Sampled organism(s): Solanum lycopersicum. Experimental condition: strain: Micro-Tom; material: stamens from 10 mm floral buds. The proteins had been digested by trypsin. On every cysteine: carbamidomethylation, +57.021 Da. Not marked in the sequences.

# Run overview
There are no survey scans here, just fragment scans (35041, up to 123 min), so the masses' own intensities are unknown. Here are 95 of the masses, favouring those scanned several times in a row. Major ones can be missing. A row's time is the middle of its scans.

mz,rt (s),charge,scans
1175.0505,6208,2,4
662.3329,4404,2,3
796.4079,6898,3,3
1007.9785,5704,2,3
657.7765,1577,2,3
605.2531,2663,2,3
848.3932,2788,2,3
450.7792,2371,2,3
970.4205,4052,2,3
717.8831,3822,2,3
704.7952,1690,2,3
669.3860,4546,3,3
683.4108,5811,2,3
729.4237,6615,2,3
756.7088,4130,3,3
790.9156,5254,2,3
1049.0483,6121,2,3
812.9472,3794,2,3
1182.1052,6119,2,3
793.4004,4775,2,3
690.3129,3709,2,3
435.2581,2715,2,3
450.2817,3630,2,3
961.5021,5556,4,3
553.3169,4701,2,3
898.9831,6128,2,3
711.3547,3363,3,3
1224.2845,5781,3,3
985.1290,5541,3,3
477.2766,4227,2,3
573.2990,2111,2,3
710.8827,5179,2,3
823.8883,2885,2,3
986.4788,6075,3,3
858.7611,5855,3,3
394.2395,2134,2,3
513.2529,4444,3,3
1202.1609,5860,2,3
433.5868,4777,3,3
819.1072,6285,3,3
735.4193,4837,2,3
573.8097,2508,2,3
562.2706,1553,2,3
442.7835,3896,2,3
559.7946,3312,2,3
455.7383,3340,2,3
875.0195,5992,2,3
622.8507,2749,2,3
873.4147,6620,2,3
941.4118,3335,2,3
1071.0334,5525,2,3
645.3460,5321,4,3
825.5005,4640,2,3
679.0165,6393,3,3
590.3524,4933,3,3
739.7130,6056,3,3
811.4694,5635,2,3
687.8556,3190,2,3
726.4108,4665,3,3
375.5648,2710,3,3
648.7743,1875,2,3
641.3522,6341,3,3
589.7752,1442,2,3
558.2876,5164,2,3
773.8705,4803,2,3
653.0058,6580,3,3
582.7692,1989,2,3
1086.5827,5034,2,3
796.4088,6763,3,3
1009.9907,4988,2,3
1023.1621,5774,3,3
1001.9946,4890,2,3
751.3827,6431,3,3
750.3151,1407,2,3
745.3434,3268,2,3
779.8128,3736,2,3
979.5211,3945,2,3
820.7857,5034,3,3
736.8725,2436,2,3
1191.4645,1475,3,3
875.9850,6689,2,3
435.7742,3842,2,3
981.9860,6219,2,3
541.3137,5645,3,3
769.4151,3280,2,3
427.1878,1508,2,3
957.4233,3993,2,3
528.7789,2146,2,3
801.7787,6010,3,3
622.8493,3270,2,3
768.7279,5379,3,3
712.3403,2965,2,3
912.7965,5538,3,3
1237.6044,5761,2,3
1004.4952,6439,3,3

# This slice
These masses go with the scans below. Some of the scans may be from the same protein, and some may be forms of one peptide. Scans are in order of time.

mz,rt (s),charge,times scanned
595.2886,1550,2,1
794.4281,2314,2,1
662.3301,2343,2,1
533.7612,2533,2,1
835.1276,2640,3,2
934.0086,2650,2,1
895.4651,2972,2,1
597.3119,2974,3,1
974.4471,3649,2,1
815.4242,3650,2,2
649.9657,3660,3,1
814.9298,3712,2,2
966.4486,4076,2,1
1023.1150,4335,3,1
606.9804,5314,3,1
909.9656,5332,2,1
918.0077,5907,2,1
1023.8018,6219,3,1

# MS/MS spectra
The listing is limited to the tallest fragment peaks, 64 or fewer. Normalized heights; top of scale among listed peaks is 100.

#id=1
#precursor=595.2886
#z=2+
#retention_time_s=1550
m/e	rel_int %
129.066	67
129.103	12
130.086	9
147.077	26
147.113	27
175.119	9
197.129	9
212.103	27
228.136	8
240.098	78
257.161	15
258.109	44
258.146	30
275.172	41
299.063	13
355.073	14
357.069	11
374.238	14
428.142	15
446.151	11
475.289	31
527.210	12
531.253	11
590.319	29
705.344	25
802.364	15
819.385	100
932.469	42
Peak assignments: -
Proposed sequence: no peptide assigned

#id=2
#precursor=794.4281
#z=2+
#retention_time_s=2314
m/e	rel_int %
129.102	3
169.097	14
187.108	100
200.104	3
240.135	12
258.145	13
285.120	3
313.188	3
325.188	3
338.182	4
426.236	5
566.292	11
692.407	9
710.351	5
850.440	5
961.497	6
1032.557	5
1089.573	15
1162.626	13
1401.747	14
Peak assignments: 187.108 y2 +PA, 258.145 y3 +A, 426.236 y5 +PA, 313.188 b3 +LAQ, 710.351 b8, 1162.626 b12, 1401.747 b15 +PAA, 169.097 y2-H2O, 240.135 y3-H2O, 200.104 internal AQ, 325.188 internal PVQ, 566.292 internal PGGEKP
Proposed sequence: LAQGPGGEKPVQPAAPA
Confidence: 90%
From: a variant or close relative of Ribosomal protein L19 (LOC101265769, A0A3Q7I738)

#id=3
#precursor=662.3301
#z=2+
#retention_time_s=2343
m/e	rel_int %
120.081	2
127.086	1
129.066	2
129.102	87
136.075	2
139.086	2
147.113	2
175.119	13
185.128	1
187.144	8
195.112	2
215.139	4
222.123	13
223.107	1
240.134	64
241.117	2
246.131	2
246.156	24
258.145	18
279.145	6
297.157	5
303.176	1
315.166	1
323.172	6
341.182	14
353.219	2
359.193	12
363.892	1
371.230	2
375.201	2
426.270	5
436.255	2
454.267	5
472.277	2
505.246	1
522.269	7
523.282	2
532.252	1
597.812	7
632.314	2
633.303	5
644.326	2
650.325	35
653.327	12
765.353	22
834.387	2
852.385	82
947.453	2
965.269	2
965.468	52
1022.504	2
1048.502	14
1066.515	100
Peak assignments: 175.119 y1 +R, 246.156 y2 +A, 375.201 y3 +E, 522.269 y4 +F, 650.325 y5 +Q, 765.353 y6 +D, 852.385 y7 +S, 965.468 y8 +L, 1066.515 y9 +T, 597.812 y10++ +K, 258.145 b2 +EK, 359.193 b3 +T, 472.277 b4 +L, 505.246 y4-NH3, 632.314 y5-H2O, 633.303 y5-NH3, 947.453 y8-H2O, 1048.502 y9-H2O, 240.134 b2-H2O, 241.117 b2-NH3, 341.182 b3-H2O, 454.267 b4-H2O, 653.327 p-H2O++, 187.144 internal TL-CO, 215.139 internal TL, 120.081 imm F
Proposed sequence: EKTLSDQFEAR
Confidence: 99%
From: Ribosomal protein L19 (LOC101265769, A0A3Q7I738)

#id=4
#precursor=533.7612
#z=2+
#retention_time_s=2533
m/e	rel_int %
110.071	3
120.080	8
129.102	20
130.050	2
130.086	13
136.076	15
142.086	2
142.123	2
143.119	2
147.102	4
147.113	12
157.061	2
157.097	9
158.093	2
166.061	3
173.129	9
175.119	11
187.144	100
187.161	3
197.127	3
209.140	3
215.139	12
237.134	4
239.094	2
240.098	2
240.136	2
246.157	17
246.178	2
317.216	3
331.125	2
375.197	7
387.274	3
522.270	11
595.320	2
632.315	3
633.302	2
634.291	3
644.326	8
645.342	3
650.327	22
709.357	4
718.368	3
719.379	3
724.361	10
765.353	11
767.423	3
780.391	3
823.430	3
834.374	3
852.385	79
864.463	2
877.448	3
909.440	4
Against scan 3, this peptide measures about 257.14 Da lighter. The peaks in common include scan 3's y1, y2, y3, y4, y5, y6 and y7. Moved by the same mass: that scan's b4 to 215.139 (b2 here).
Peak assignments: 175.119 y1 +R, 246.157 y2 +A, 375.197 y3 +E, 522.270 y4 +F, 650.327 y5 +Q, 765.353 y6 +D, 852.385 y7 +S, 215.139 b2 +TL, 158.093 y1-NH3, 632.315 y5-H2O, 633.302 y5-NH3, 834.374 y7-H2O, 197.127 b2-H2O, 187.144 a2, 331.125 internal SDQ, 120.080 imm F
Proposed sequence: TLSDQFEAR
Confidence: 99%
From: Ribosomal protein L19 (LOC101265769, A0A3Q7I738)

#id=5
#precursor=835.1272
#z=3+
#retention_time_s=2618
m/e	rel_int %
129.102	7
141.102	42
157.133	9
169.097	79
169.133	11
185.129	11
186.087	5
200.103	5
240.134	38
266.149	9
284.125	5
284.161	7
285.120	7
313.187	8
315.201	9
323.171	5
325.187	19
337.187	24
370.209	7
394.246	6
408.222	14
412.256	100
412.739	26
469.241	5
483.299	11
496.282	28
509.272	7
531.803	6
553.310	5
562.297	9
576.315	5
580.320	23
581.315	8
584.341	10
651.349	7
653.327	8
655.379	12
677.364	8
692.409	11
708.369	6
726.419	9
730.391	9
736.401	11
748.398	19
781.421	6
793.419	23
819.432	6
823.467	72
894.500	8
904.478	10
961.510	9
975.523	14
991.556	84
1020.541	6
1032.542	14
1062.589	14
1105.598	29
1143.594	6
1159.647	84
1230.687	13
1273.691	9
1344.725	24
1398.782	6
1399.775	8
Peak assignments: 315.201 y3 +PAK, 412.256 y4 +P, 483.299 y5 +A, 584.341 y6 +T, 655.379 y7 +A, 726.419 y8 +A, 823.467 y9 +P, 894.500 y10 +A, 991.556 y11 +P, 496.282 y11++, 1062.589 y12 +A, 531.803 y12++, 1159.647 y13 +P, 580.320 y13++, 1230.687 y14 +A, 1398.782 y16 +PA, 185.129 b2 +LA, 313.187 b3 +Q, 370.209 b4 +G, 653.327 b7 +PGE, 781.421 b8 +K, 1105.598 b11 +PVQ, 553.310 b11++, 1273.691 b13 +PA, 1344.725 b14 +A, 129.102 y1-H2O, 394.246 y4-H2O, 284.161 y6-NH3++, 748.398 b16-NH3++, 157.133 a2, 141.102 internal PA-CO, 169.097 internal PA, 186.087 internal QG, 200.103 internal AQ, 240.134 internal PAA, 266.149 internal PAP, 284.125 internal PGE, 325.187 internal PVQ, 337.187 internal PAAP, 408.222 internal PAAPA, 509.272 internal PGEKP, 1399.775 y16 isotope
Proposed sequence: LAQGPGEKPVQPAAPAPAPAATAPPAK
Confidence: 99%
From: Ribosomal protein L19 (LOC101265769, A0A3Q7I738)

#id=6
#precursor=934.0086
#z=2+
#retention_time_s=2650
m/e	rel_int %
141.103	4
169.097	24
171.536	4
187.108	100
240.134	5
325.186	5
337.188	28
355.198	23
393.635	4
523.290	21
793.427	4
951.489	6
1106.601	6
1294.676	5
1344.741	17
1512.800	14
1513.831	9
Relative to scan 5, the neutral mass is about 636.36 Da lighter. Recurring here: that scan's b14. Moved by the same mass: that scan's y9 to 187.108 (y2 here), y11 to 355.198 (y4 here), y13 to 523.290 (y6 here).
Peak assignments: 187.108 y2 +PA, 355.198 y4 +PA, 523.290 y6 +PA, 1344.741 b14, 1512.800 b16 +PA, 169.097 y2-H2O, 240.134 y3-H2O, 337.188 y4-H2O, 325.186 internal PVQ
Proposed sequence: LAQGPGEKPVQPAAPAPAPA
Confidence: 60%
From: Ribosomal protein L19 (LOC101265769, A0A3Q7I738), if the peptide is right

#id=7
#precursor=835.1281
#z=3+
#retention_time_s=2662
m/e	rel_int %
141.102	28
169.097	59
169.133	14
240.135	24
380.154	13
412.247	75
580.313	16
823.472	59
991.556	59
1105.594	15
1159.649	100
The same precursor as scan 5. The peaks in common include scan 5's b11, y9, y11 and y13.
Peak assignments: 823.472 y9, 991.556 y11 +PA, 1159.649 y13 +PA, 1105.594 b11, 141.102 internal PA-CO, 169.097 internal PA, 240.135 internal PAA
Proposed sequence: LAQGPGEKPVQPAAPAPAPAATAPPAK
Confidence: 60%
From: Ribosomal protein L19 (LOC101265769, A0A3Q7I738), if the peptide is right

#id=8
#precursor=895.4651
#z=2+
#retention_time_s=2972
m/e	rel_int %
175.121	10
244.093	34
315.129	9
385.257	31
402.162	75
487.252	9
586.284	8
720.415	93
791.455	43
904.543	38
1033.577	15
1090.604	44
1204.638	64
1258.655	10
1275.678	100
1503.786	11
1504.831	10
Peak assignments: 175.121 y1 +R, 385.257 y3 +PI, 720.415 y6 +PTH, 791.455 y7 +A, 904.543 y8 +L, 1033.577 y9 +E, 1090.604 y10 +G, 1204.638 y11 +N, 1275.678 y12 +A, 1503.786 y14 +DI, 402.162 b4, 586.284 b6 +IA, 1258.655 y12-NH3, 244.093 internal QD, 315.129 internal AQD
Proposed sequence: SAQDIANGELAPTHPIR
Confidence: 99%
From: 14-3-3 protein 5 (TFT5, P93210)

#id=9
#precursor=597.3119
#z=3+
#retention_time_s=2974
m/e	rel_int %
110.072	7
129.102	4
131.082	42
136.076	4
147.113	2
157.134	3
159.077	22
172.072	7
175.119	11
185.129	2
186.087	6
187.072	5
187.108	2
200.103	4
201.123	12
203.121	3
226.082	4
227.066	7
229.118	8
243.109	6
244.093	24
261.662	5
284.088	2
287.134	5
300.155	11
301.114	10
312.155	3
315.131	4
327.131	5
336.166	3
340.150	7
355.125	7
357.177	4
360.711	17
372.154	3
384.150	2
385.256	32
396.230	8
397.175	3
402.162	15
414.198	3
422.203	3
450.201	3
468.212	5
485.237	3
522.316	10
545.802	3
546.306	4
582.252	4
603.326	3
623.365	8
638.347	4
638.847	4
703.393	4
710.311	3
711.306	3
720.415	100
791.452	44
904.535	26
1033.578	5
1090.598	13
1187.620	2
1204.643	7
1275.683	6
Same neutral mass as scan 8, in a different charge state and at about the same time. Recurring here: that scan's y3, y6, y7, y8, y9, y10, y11 and y12.
Peak assignments: 175.119 y1 +R, 385.256 y3 +PI, 522.316 y4 +H, 261.662 y4++, 623.365 y5 +T, 720.415 y6 +P, 360.711 y6++, 791.452 y7 +A, 396.230 y7++, 904.535 y8 +L, 1033.578 y9 +E, 1090.598 y10 +G, 545.802 y10++, 1204.643 y11 +N, 1275.683 y12 +A, 638.347 y12++, 159.077 b2 +SA, 287.134 b3 +Q, 402.162 b4 +D, 703.393 y6-NH3, 1187.620 y11-NH3, 384.150 b4-H2O, 131.082 a2, 157.134 internal IA-CO, 172.072 internal NG, 185.129 internal IA, 186.087 internal AN, 187.072 internal GE, 200.103 internal AQ, 201.123 internal DI-CO, 229.118 internal DI, 243.109 internal ANG, 244.093 internal QD, 300.155 internal DIA, 301.114 internal NGE, 315.131 internal AQD, 336.166 internal PTH, 357.177 internal QDI, 372.154 internal ANGE, 414.198 internal DIAN, 546.306 internal PTHPI, 110.072 imm H, 638.847 y12++ isotope
Proposed sequence: SAQDIANGELAPTHPIR
Confidence: 99%
From: 14-3-3 protein 5 (TFT5, P93210)

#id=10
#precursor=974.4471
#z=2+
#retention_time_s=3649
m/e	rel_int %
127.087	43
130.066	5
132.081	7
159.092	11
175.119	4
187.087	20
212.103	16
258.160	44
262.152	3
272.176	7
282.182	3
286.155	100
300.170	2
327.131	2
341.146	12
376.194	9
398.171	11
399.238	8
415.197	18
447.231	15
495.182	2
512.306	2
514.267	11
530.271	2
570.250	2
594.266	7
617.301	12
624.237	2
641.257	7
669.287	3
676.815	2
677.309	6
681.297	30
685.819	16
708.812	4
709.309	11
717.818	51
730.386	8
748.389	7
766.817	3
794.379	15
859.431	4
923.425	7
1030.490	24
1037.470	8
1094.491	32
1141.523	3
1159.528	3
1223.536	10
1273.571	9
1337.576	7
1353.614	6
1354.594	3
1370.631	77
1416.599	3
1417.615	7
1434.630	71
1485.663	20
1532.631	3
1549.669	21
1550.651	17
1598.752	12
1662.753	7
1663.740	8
Peak assignments: 175.119 y1 +R, 262.152 y2 +S, 376.194 y3 +N, 447.231 y4 +A, 594.266 y5 +M[+15.9949], 681.297 y6 +S, 794.379 y7 +I, 923.425 y8 +E, 1037.470 y9 +N, 1094.491 y10 +G, 1223.536 y11 +E, 1337.576 y12 +N, 669.287 y12++, 1434.630 y13 +P, 717.818 y13++, 1549.669 y14 +D, 1662.753 y15 +L, 286.155 b2 +VW, 399.238 b3 +L, 514.267 b4 +D, 530.271 y5-CH4SO, 617.301 y6-CH4SO, 730.386 y7-CH4SO, 859.431 y8-CH4SO, 1030.490 y10-CH4SO, 1159.528 y11-CH4SO, 1273.571 y12-CH4SO, 1370.631 y13-CH4SO, 1417.615 y13-NH3, 685.819 y13-CH4SO++, 708.812 y13-H2O++, 709.309 y13-NH3++, 1485.663 y14-CH4SO, 1532.631 y14-NH3, 766.817 y14-NH3++, 1598.752 y15-CH4SO, 258.160 a2, 212.103 internal PN, 272.176 internal WL-CO, 300.170 internal WL, 327.131 internal DPN, 341.146 internal PNE, 398.171 internal PNEG, 415.197 internal WLD, 641.257 internal PNEGNE, 159.092 imm W
Proposed sequence: VWLDPNEGNEISM[+15.9949]ANSR
Confidence: 99%
From: Ribosomal protein L19 (LOC101265769, A0A3Q7I738)

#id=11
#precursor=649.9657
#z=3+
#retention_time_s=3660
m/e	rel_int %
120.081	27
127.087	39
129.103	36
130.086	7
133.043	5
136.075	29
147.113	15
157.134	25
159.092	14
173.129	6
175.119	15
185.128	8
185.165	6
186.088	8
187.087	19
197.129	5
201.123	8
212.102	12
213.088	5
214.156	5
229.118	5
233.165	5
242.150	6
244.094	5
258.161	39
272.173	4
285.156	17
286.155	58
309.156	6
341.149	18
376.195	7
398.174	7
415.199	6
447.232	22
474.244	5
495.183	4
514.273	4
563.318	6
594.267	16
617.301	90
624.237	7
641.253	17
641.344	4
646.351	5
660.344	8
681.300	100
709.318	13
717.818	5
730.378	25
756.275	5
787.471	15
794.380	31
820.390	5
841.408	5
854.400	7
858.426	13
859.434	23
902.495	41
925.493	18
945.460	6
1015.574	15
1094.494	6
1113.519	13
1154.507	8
The same neutral mass as scan 10, in a different charge state and at about the same time. Shared peaks include that scan's y1, y3, y4, y5, y6, y7, y10 and y13++.
Peak assignments: 175.119 y1 +R, 376.195 y3 +NS, 447.232 y4 +A, 594.267 y5 +M[+15.9949], 681.300 y6 +S, 341.149 y6++, 794.380 y7 +I, 1094.494 y10 +GNE, 717.818 y13++ +PNE, 286.155 b2 +VW, 514.273 b4 +LD, 854.400 b7 +PNE, 1154.507 b10 +GNE, 617.301 y6-CH4SO, 309.156 y6-CH4SO++, 258.161 a2, 415.199 internal WLD, 641.253 internal PNEGNE, 159.092 imm W
Proposed sequence: VWLDPNEGNEISM[+15.9949]ANSR
Confidence: 99%
From: Ribosomal protein L19 (LOC101265769, A0A3Q7I738)

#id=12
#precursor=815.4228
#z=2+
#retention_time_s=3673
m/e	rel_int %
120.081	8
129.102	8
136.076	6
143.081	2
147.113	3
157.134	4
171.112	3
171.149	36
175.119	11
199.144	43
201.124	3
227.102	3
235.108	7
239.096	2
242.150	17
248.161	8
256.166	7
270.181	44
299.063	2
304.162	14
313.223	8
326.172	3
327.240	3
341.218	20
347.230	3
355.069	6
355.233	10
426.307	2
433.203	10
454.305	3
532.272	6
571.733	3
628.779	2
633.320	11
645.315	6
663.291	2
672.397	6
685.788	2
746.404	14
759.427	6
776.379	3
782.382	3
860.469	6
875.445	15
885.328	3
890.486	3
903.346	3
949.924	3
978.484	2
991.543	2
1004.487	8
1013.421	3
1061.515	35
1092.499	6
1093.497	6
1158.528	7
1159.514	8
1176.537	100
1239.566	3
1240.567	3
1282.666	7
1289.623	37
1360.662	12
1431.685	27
Peak assignments: 175.119 y1 +R, 304.162 y2 +E, 433.203 y3 +E, 532.272 y4 +V, 633.320 y5 +T, 746.404 y6 +L, 875.445 y7 +E, 1004.487 y8 +E, 1061.515 y9 +G, 1176.537 y10 +N[+0.9840], 1289.623 y11 +L, 645.315 y11++, 1360.662 y12 +A, 1431.685 y13 +A, 199.144 b2 +VV, 270.181 b3 +A, 341.218 b4 +A, 454.305 b5 +L, 1158.528 y10-H2O, 1159.514 y10-NH3, 171.149 a2, 313.223 a4, 426.307 a5, 143.081 internal AA, 171.112 internal VA, 201.124 internal TV, 242.150 internal VAA, 256.166 internal AAL, 355.233 internal VAAL
Proposed sequence: VVAALN[+0.9840]GEELTVEER
Confidence: 99%
From: 14-3-3 protein 5 (TFT5, P93210)

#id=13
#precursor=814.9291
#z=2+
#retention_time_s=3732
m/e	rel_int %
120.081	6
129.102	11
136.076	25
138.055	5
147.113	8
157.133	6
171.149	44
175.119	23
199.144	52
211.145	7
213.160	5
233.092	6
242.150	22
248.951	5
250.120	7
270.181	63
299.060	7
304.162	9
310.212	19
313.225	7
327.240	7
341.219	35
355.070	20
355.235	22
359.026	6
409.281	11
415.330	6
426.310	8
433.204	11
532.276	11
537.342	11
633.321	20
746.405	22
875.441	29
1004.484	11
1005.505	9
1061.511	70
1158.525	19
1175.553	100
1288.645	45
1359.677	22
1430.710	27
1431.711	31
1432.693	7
Against scan 12, the neutral mass is about 0.99 Da lighter. Shared peaks include that scan's y2, y3, y4, y5, y6, y7, y8 and y9. Moved by the same mass: that scan's y10 to 1175.553, y11 to 1288.645, y12 to 1359.677, y13 to 1430.710.
Peak assignments: 175.119 y1 +R, 304.162 y2 +E, 433.204 y3 +E, 532.276 y4 +V, 633.321 y5 +T, 746.405 y6 +L, 875.441 y7 +E, 1004.484 y8 +E, 1061.511 y9 +G, 1175.553 y10 +N, 1288.645 y11 +L, 1359.677 y12 +A, 1430.710 y13 +A, 199.144 b2 +VV, 270.181 b3 +A, 341.219 b4 +A, 1158.525 y10-NH3, 171.149 a2, 313.225 a4, 242.150 internal VAA, 355.235 internal VAAL, 1431.711 y13 isotope
Proposed sequence: VVAALNGEELTVEER
Confidence: 99%
From: 14-3-3 protein 5 (TFT5, P93210)

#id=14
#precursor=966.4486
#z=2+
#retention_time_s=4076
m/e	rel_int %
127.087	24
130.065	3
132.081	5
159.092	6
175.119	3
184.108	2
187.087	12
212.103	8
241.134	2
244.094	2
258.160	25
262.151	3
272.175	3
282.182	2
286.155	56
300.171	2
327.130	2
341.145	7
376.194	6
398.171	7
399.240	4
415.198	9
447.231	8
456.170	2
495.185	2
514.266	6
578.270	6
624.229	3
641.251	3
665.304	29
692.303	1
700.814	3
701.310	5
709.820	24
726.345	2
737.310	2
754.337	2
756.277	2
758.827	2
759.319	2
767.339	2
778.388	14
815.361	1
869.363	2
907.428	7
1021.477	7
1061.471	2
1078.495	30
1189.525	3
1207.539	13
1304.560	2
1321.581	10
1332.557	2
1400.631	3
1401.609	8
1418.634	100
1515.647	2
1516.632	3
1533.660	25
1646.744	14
Compared with scan 11, the neutral mass is about 15.99 Da lighter. The peaks in common include scan 11's b2, b4, y1, y3 and y4. Shifted by that mass, divided by the ion's charge: that scan's y5 to 578.270, y6 to 665.304, y7 to 778.388, y10 to 1078.495, y13++ to 709.820.
Peak assignments: 175.119 y1 +R, 262.151 y2 +S, 376.194 y3 +N, 447.231 y4 +A, 578.270 y5 +M, 665.304 y6 +S, 778.388 y7 +I, 907.428 y8 +E, 1021.477 y9 +N, 1078.495 y10 +G, 1207.539 y11 +E, 1321.581 y12 +N, 1418.634 y13 +P, 709.820 y13++, 1533.660 y14 +D, 767.339 y14++, 1646.744 y15 +L, 286.155 b2 +VW, 399.240 b3 +L, 514.266 b4 +D, 1061.471 y10-NH3, 1189.525 y11-H2O, 1304.560 y12-NH3, 1400.631 y13-H2O, 1401.609 y13-NH3, 700.814 y13-H2O++, 701.310 y13-NH3++, 1515.647 y14-H2O, 1516.632 y14-NH3, 758.827 y14-NH3++, 815.361 y15-NH3++, 258.160 a2, 184.108 internal PN-CO, 212.103 internal PN, 244.094 internal NE, 272.175 internal WL-CO, 300.171 internal WL, 327.130 internal DPN, 341.145 internal PNE, 415.198 internal WLD, 456.170 internal DPNE, 641.251 internal PNEGNE, 159.092 imm W
Proposed sequence: VWLDPNEGNEISMANSR
Confidence: 99%
From: Ribosomal protein L19 (LOC101265769, A0A3Q7I738)

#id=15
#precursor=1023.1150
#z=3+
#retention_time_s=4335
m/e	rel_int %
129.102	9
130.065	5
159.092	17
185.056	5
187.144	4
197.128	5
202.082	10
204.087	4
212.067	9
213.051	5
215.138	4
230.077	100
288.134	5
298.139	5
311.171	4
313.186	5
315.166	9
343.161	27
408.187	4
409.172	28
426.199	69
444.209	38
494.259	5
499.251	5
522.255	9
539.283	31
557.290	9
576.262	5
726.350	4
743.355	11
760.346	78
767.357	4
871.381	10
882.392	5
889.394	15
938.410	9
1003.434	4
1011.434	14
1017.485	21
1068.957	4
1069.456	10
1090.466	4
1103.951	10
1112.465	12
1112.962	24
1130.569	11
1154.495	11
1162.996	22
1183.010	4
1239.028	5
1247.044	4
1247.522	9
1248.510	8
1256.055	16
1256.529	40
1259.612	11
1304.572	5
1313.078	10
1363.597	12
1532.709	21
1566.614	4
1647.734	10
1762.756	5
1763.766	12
Peak assignments: 576.262 y5, 760.346 y7 +PS, 889.394 y8 +E, 1017.485 y9 +K, 1130.569 y10 +I, 1259.612 y11 +E, 1532.709 y14 +GTD, 1647.734 y15 +D, 1762.756 y16 +D, 1011.434 y18++ +MQ, 1068.957 y19++ +D, 1112.465 y20++ +S, 1162.996 y21++ +T, 230.077 b2 +DN, 343.161 b3 +L, 444.209 b4 +T, 557.290 b5 +L, 1154.495 b20++, 871.381 y8-H2O, 1103.951 y20-NH3++, 1247.522 y22-NH3++, 212.067 b2-H2O, 213.051 b2-NH3, 426.199 b4-H2O, 539.283 b5-H2O, 726.350 b6-NH3, 202.082 a2, 315.166 a3, 187.144 internal LT-CO, 197.128 internal LT-H2O, 215.138 internal LT, 288.134 internal WT, 313.186 internal PSK, 499.251 internal PSKAD, 159.092 imm W, 1069.456 y19++ isotope, 1112.962 y20++ isotope
Proposed sequence: DNLTLWTSDMQDDGTDEIKEPSKADNE
Confidence: 99%
From: 14-3-3 protein 5 (TFT5, P93210)

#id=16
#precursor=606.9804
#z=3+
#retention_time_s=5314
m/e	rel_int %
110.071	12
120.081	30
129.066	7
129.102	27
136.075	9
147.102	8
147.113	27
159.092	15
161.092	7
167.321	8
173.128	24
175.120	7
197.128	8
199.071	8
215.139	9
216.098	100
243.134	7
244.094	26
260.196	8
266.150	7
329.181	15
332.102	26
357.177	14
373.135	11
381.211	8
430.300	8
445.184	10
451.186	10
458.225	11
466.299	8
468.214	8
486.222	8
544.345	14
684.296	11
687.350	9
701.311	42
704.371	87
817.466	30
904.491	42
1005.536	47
Peak assignments: 147.113 y1 +K, 260.196 y2 +L, 430.300 y4 +GI, 544.345 y5 +N, 704.371 y6 +C, 817.466 y7 +I, 904.491 y8 +S, 1005.536 y9 +T, 216.098 b2 +SQ, 329.181 b3 +I, 458.225 b4 +E, 701.311 b6 +NE, 129.102 y1-H2O, 687.350 y6-NH3, 199.071 b2-NH3, 197.128 internal LT-H2O, 215.139 internal LT, 243.134 internal IE, 244.094 internal EN, 332.102 internal CNG, 357.177 internal IEN, 373.135 internal ENE, 445.184 internal ICNG, 486.222 internal IENE
Proposed sequence: SQIENELTSICNGILK
Confidence: 99%
From: 14-3-3 protein 5 (TFT5, P93210)

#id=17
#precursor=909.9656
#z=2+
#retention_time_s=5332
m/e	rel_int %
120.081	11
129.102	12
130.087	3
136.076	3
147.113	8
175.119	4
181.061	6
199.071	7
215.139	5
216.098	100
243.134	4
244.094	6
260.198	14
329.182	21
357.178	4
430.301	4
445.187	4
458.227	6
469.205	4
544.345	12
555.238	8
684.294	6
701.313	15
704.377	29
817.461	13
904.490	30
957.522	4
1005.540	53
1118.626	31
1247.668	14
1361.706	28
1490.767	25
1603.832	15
Same neutral mass as scan 16, at another charge and at about the same time. Recurring here: that scan's y1, y2, y4, y5, y6, y7, y8 and y9.
Peak assignments: 147.113 y1 +K, 260.198 y2 +L, 430.301 y4 +GI, 544.345 y5 +N, 704.377 y6 +C, 817.461 y7 +I, 904.490 y8 +S, 1005.540 y9 +T, 1118.626 y10 +L, 1247.668 y11 +E, 1361.706 y12 +N, 1490.767 y13 +E, 1603.832 y14 +I, 216.098 b2 +SQ, 329.182 b3 +I, 458.227 b4 +E, 701.313 b6 +NE, 129.102 y1-H2O, 130.087 y1-NH3, 199.071 b2-NH3, 555.238 b5-NH3, 215.139 internal LT, 243.134 internal IE, 244.094 internal EN, 357.178 internal IEN, 445.187 internal ICNG
Proposed sequence: SQIENELTSICNGILK
Confidence: 99%
From: 14-3-3 protein 5 (TFT5, P93210)

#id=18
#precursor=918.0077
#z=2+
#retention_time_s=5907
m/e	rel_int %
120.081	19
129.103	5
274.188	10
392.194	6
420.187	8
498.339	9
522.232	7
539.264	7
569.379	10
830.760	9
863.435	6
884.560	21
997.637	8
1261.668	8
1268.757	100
Peak assignments: 498.339 y4, 569.379 y5 +A, 884.560 y8 +TTL, 997.637 y9 +I, 1268.757 y12 +PSS, 420.187 b4, 392.194 a4, 120.081 imm F
Proposed sequence: FTGNFPSSITTLAPILR
Confidence: 90%
From: Leucine-rich repeat-containing N-terminal plant-type domain-containing protein (LOC101262461, A0A3Q7IGR5)

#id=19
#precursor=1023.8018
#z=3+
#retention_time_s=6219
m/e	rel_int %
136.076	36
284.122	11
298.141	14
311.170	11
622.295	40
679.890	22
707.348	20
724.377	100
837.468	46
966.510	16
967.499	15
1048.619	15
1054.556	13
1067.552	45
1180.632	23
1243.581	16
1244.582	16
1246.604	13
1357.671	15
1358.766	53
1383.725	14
Peak assignments: -
Proposed sequence: unidentified

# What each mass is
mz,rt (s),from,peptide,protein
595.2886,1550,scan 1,unlabelled,-
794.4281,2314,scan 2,LAQGPGGEKPVQPAAPA,a variant or close relative of Ribosomal protein L19 (A0A3Q7I738)
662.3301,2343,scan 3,EKTLSDQFEAR,Ribosomal protein L19 (A0A3Q7I738)
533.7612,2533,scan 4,TLSDQFEAR,Ribosomal protein L19 (A0A3Q7I738)
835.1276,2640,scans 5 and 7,LAQGPGEKPVQPAAPAPAPAATAPPAK,Ribosomal protein L19 (A0A3Q7I738)
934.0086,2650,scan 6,LAQGPGEKPVQPAAPAPAPA (uncertain),"Ribosomal protein L19 (A0A3Q7I738), if the peptide is right"
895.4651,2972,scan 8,SAQDIANGELAPTHPIR,TFT5
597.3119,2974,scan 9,SAQDIANGELAPTHPIR,TFT5
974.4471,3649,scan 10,VWLDPNEGNEISM[+15.9949]ANSR,Ribosomal protein L19 (A0A3Q7I738)
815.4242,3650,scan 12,VVAALN[+0.9840]GEELTVEER,TFT5
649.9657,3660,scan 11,VWLDPNEGNEISM[+15.9949]ANSR,Ribosomal protein L19 (A0A3Q7I738)
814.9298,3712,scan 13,VVAALNGEELTVEER,TFT5
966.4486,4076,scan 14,VWLDPNEGNEISMANSR,Ribosomal protein L19 (A0A3Q7I738)
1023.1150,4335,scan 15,DNLTLWTSDMQDDGTDEIKEPSKADNE,TFT5
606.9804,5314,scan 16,SQIENELTSICNGILK,TFT5
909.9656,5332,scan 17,SQIENELTSICNGILK,TFT5
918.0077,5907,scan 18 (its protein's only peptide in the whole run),FTGNFPSSITTLAPILR,Leucine-rich repeat-containing N-terminal plant-type domain-containing protein (A0A3Q7IGR5) (rests on one peptide)
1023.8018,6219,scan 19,unlabelled,-

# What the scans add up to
- Scans 2, 3, 4, 5, 10, 11 and 14: 5 peptides of Ribosomal protein L19 (LOC101265769, A0A3Q7I738) or of its close relatives. Scans 6 and 7 may belong here too.
- Scans 8, 9, 12, 13, 15, 16 and 17: 4 peptides of 14-3-3 protein 5 (TFT5, P93210). These scans cover residues 31-45, 90-105, 157-173 and 229-255 of its 255 residues.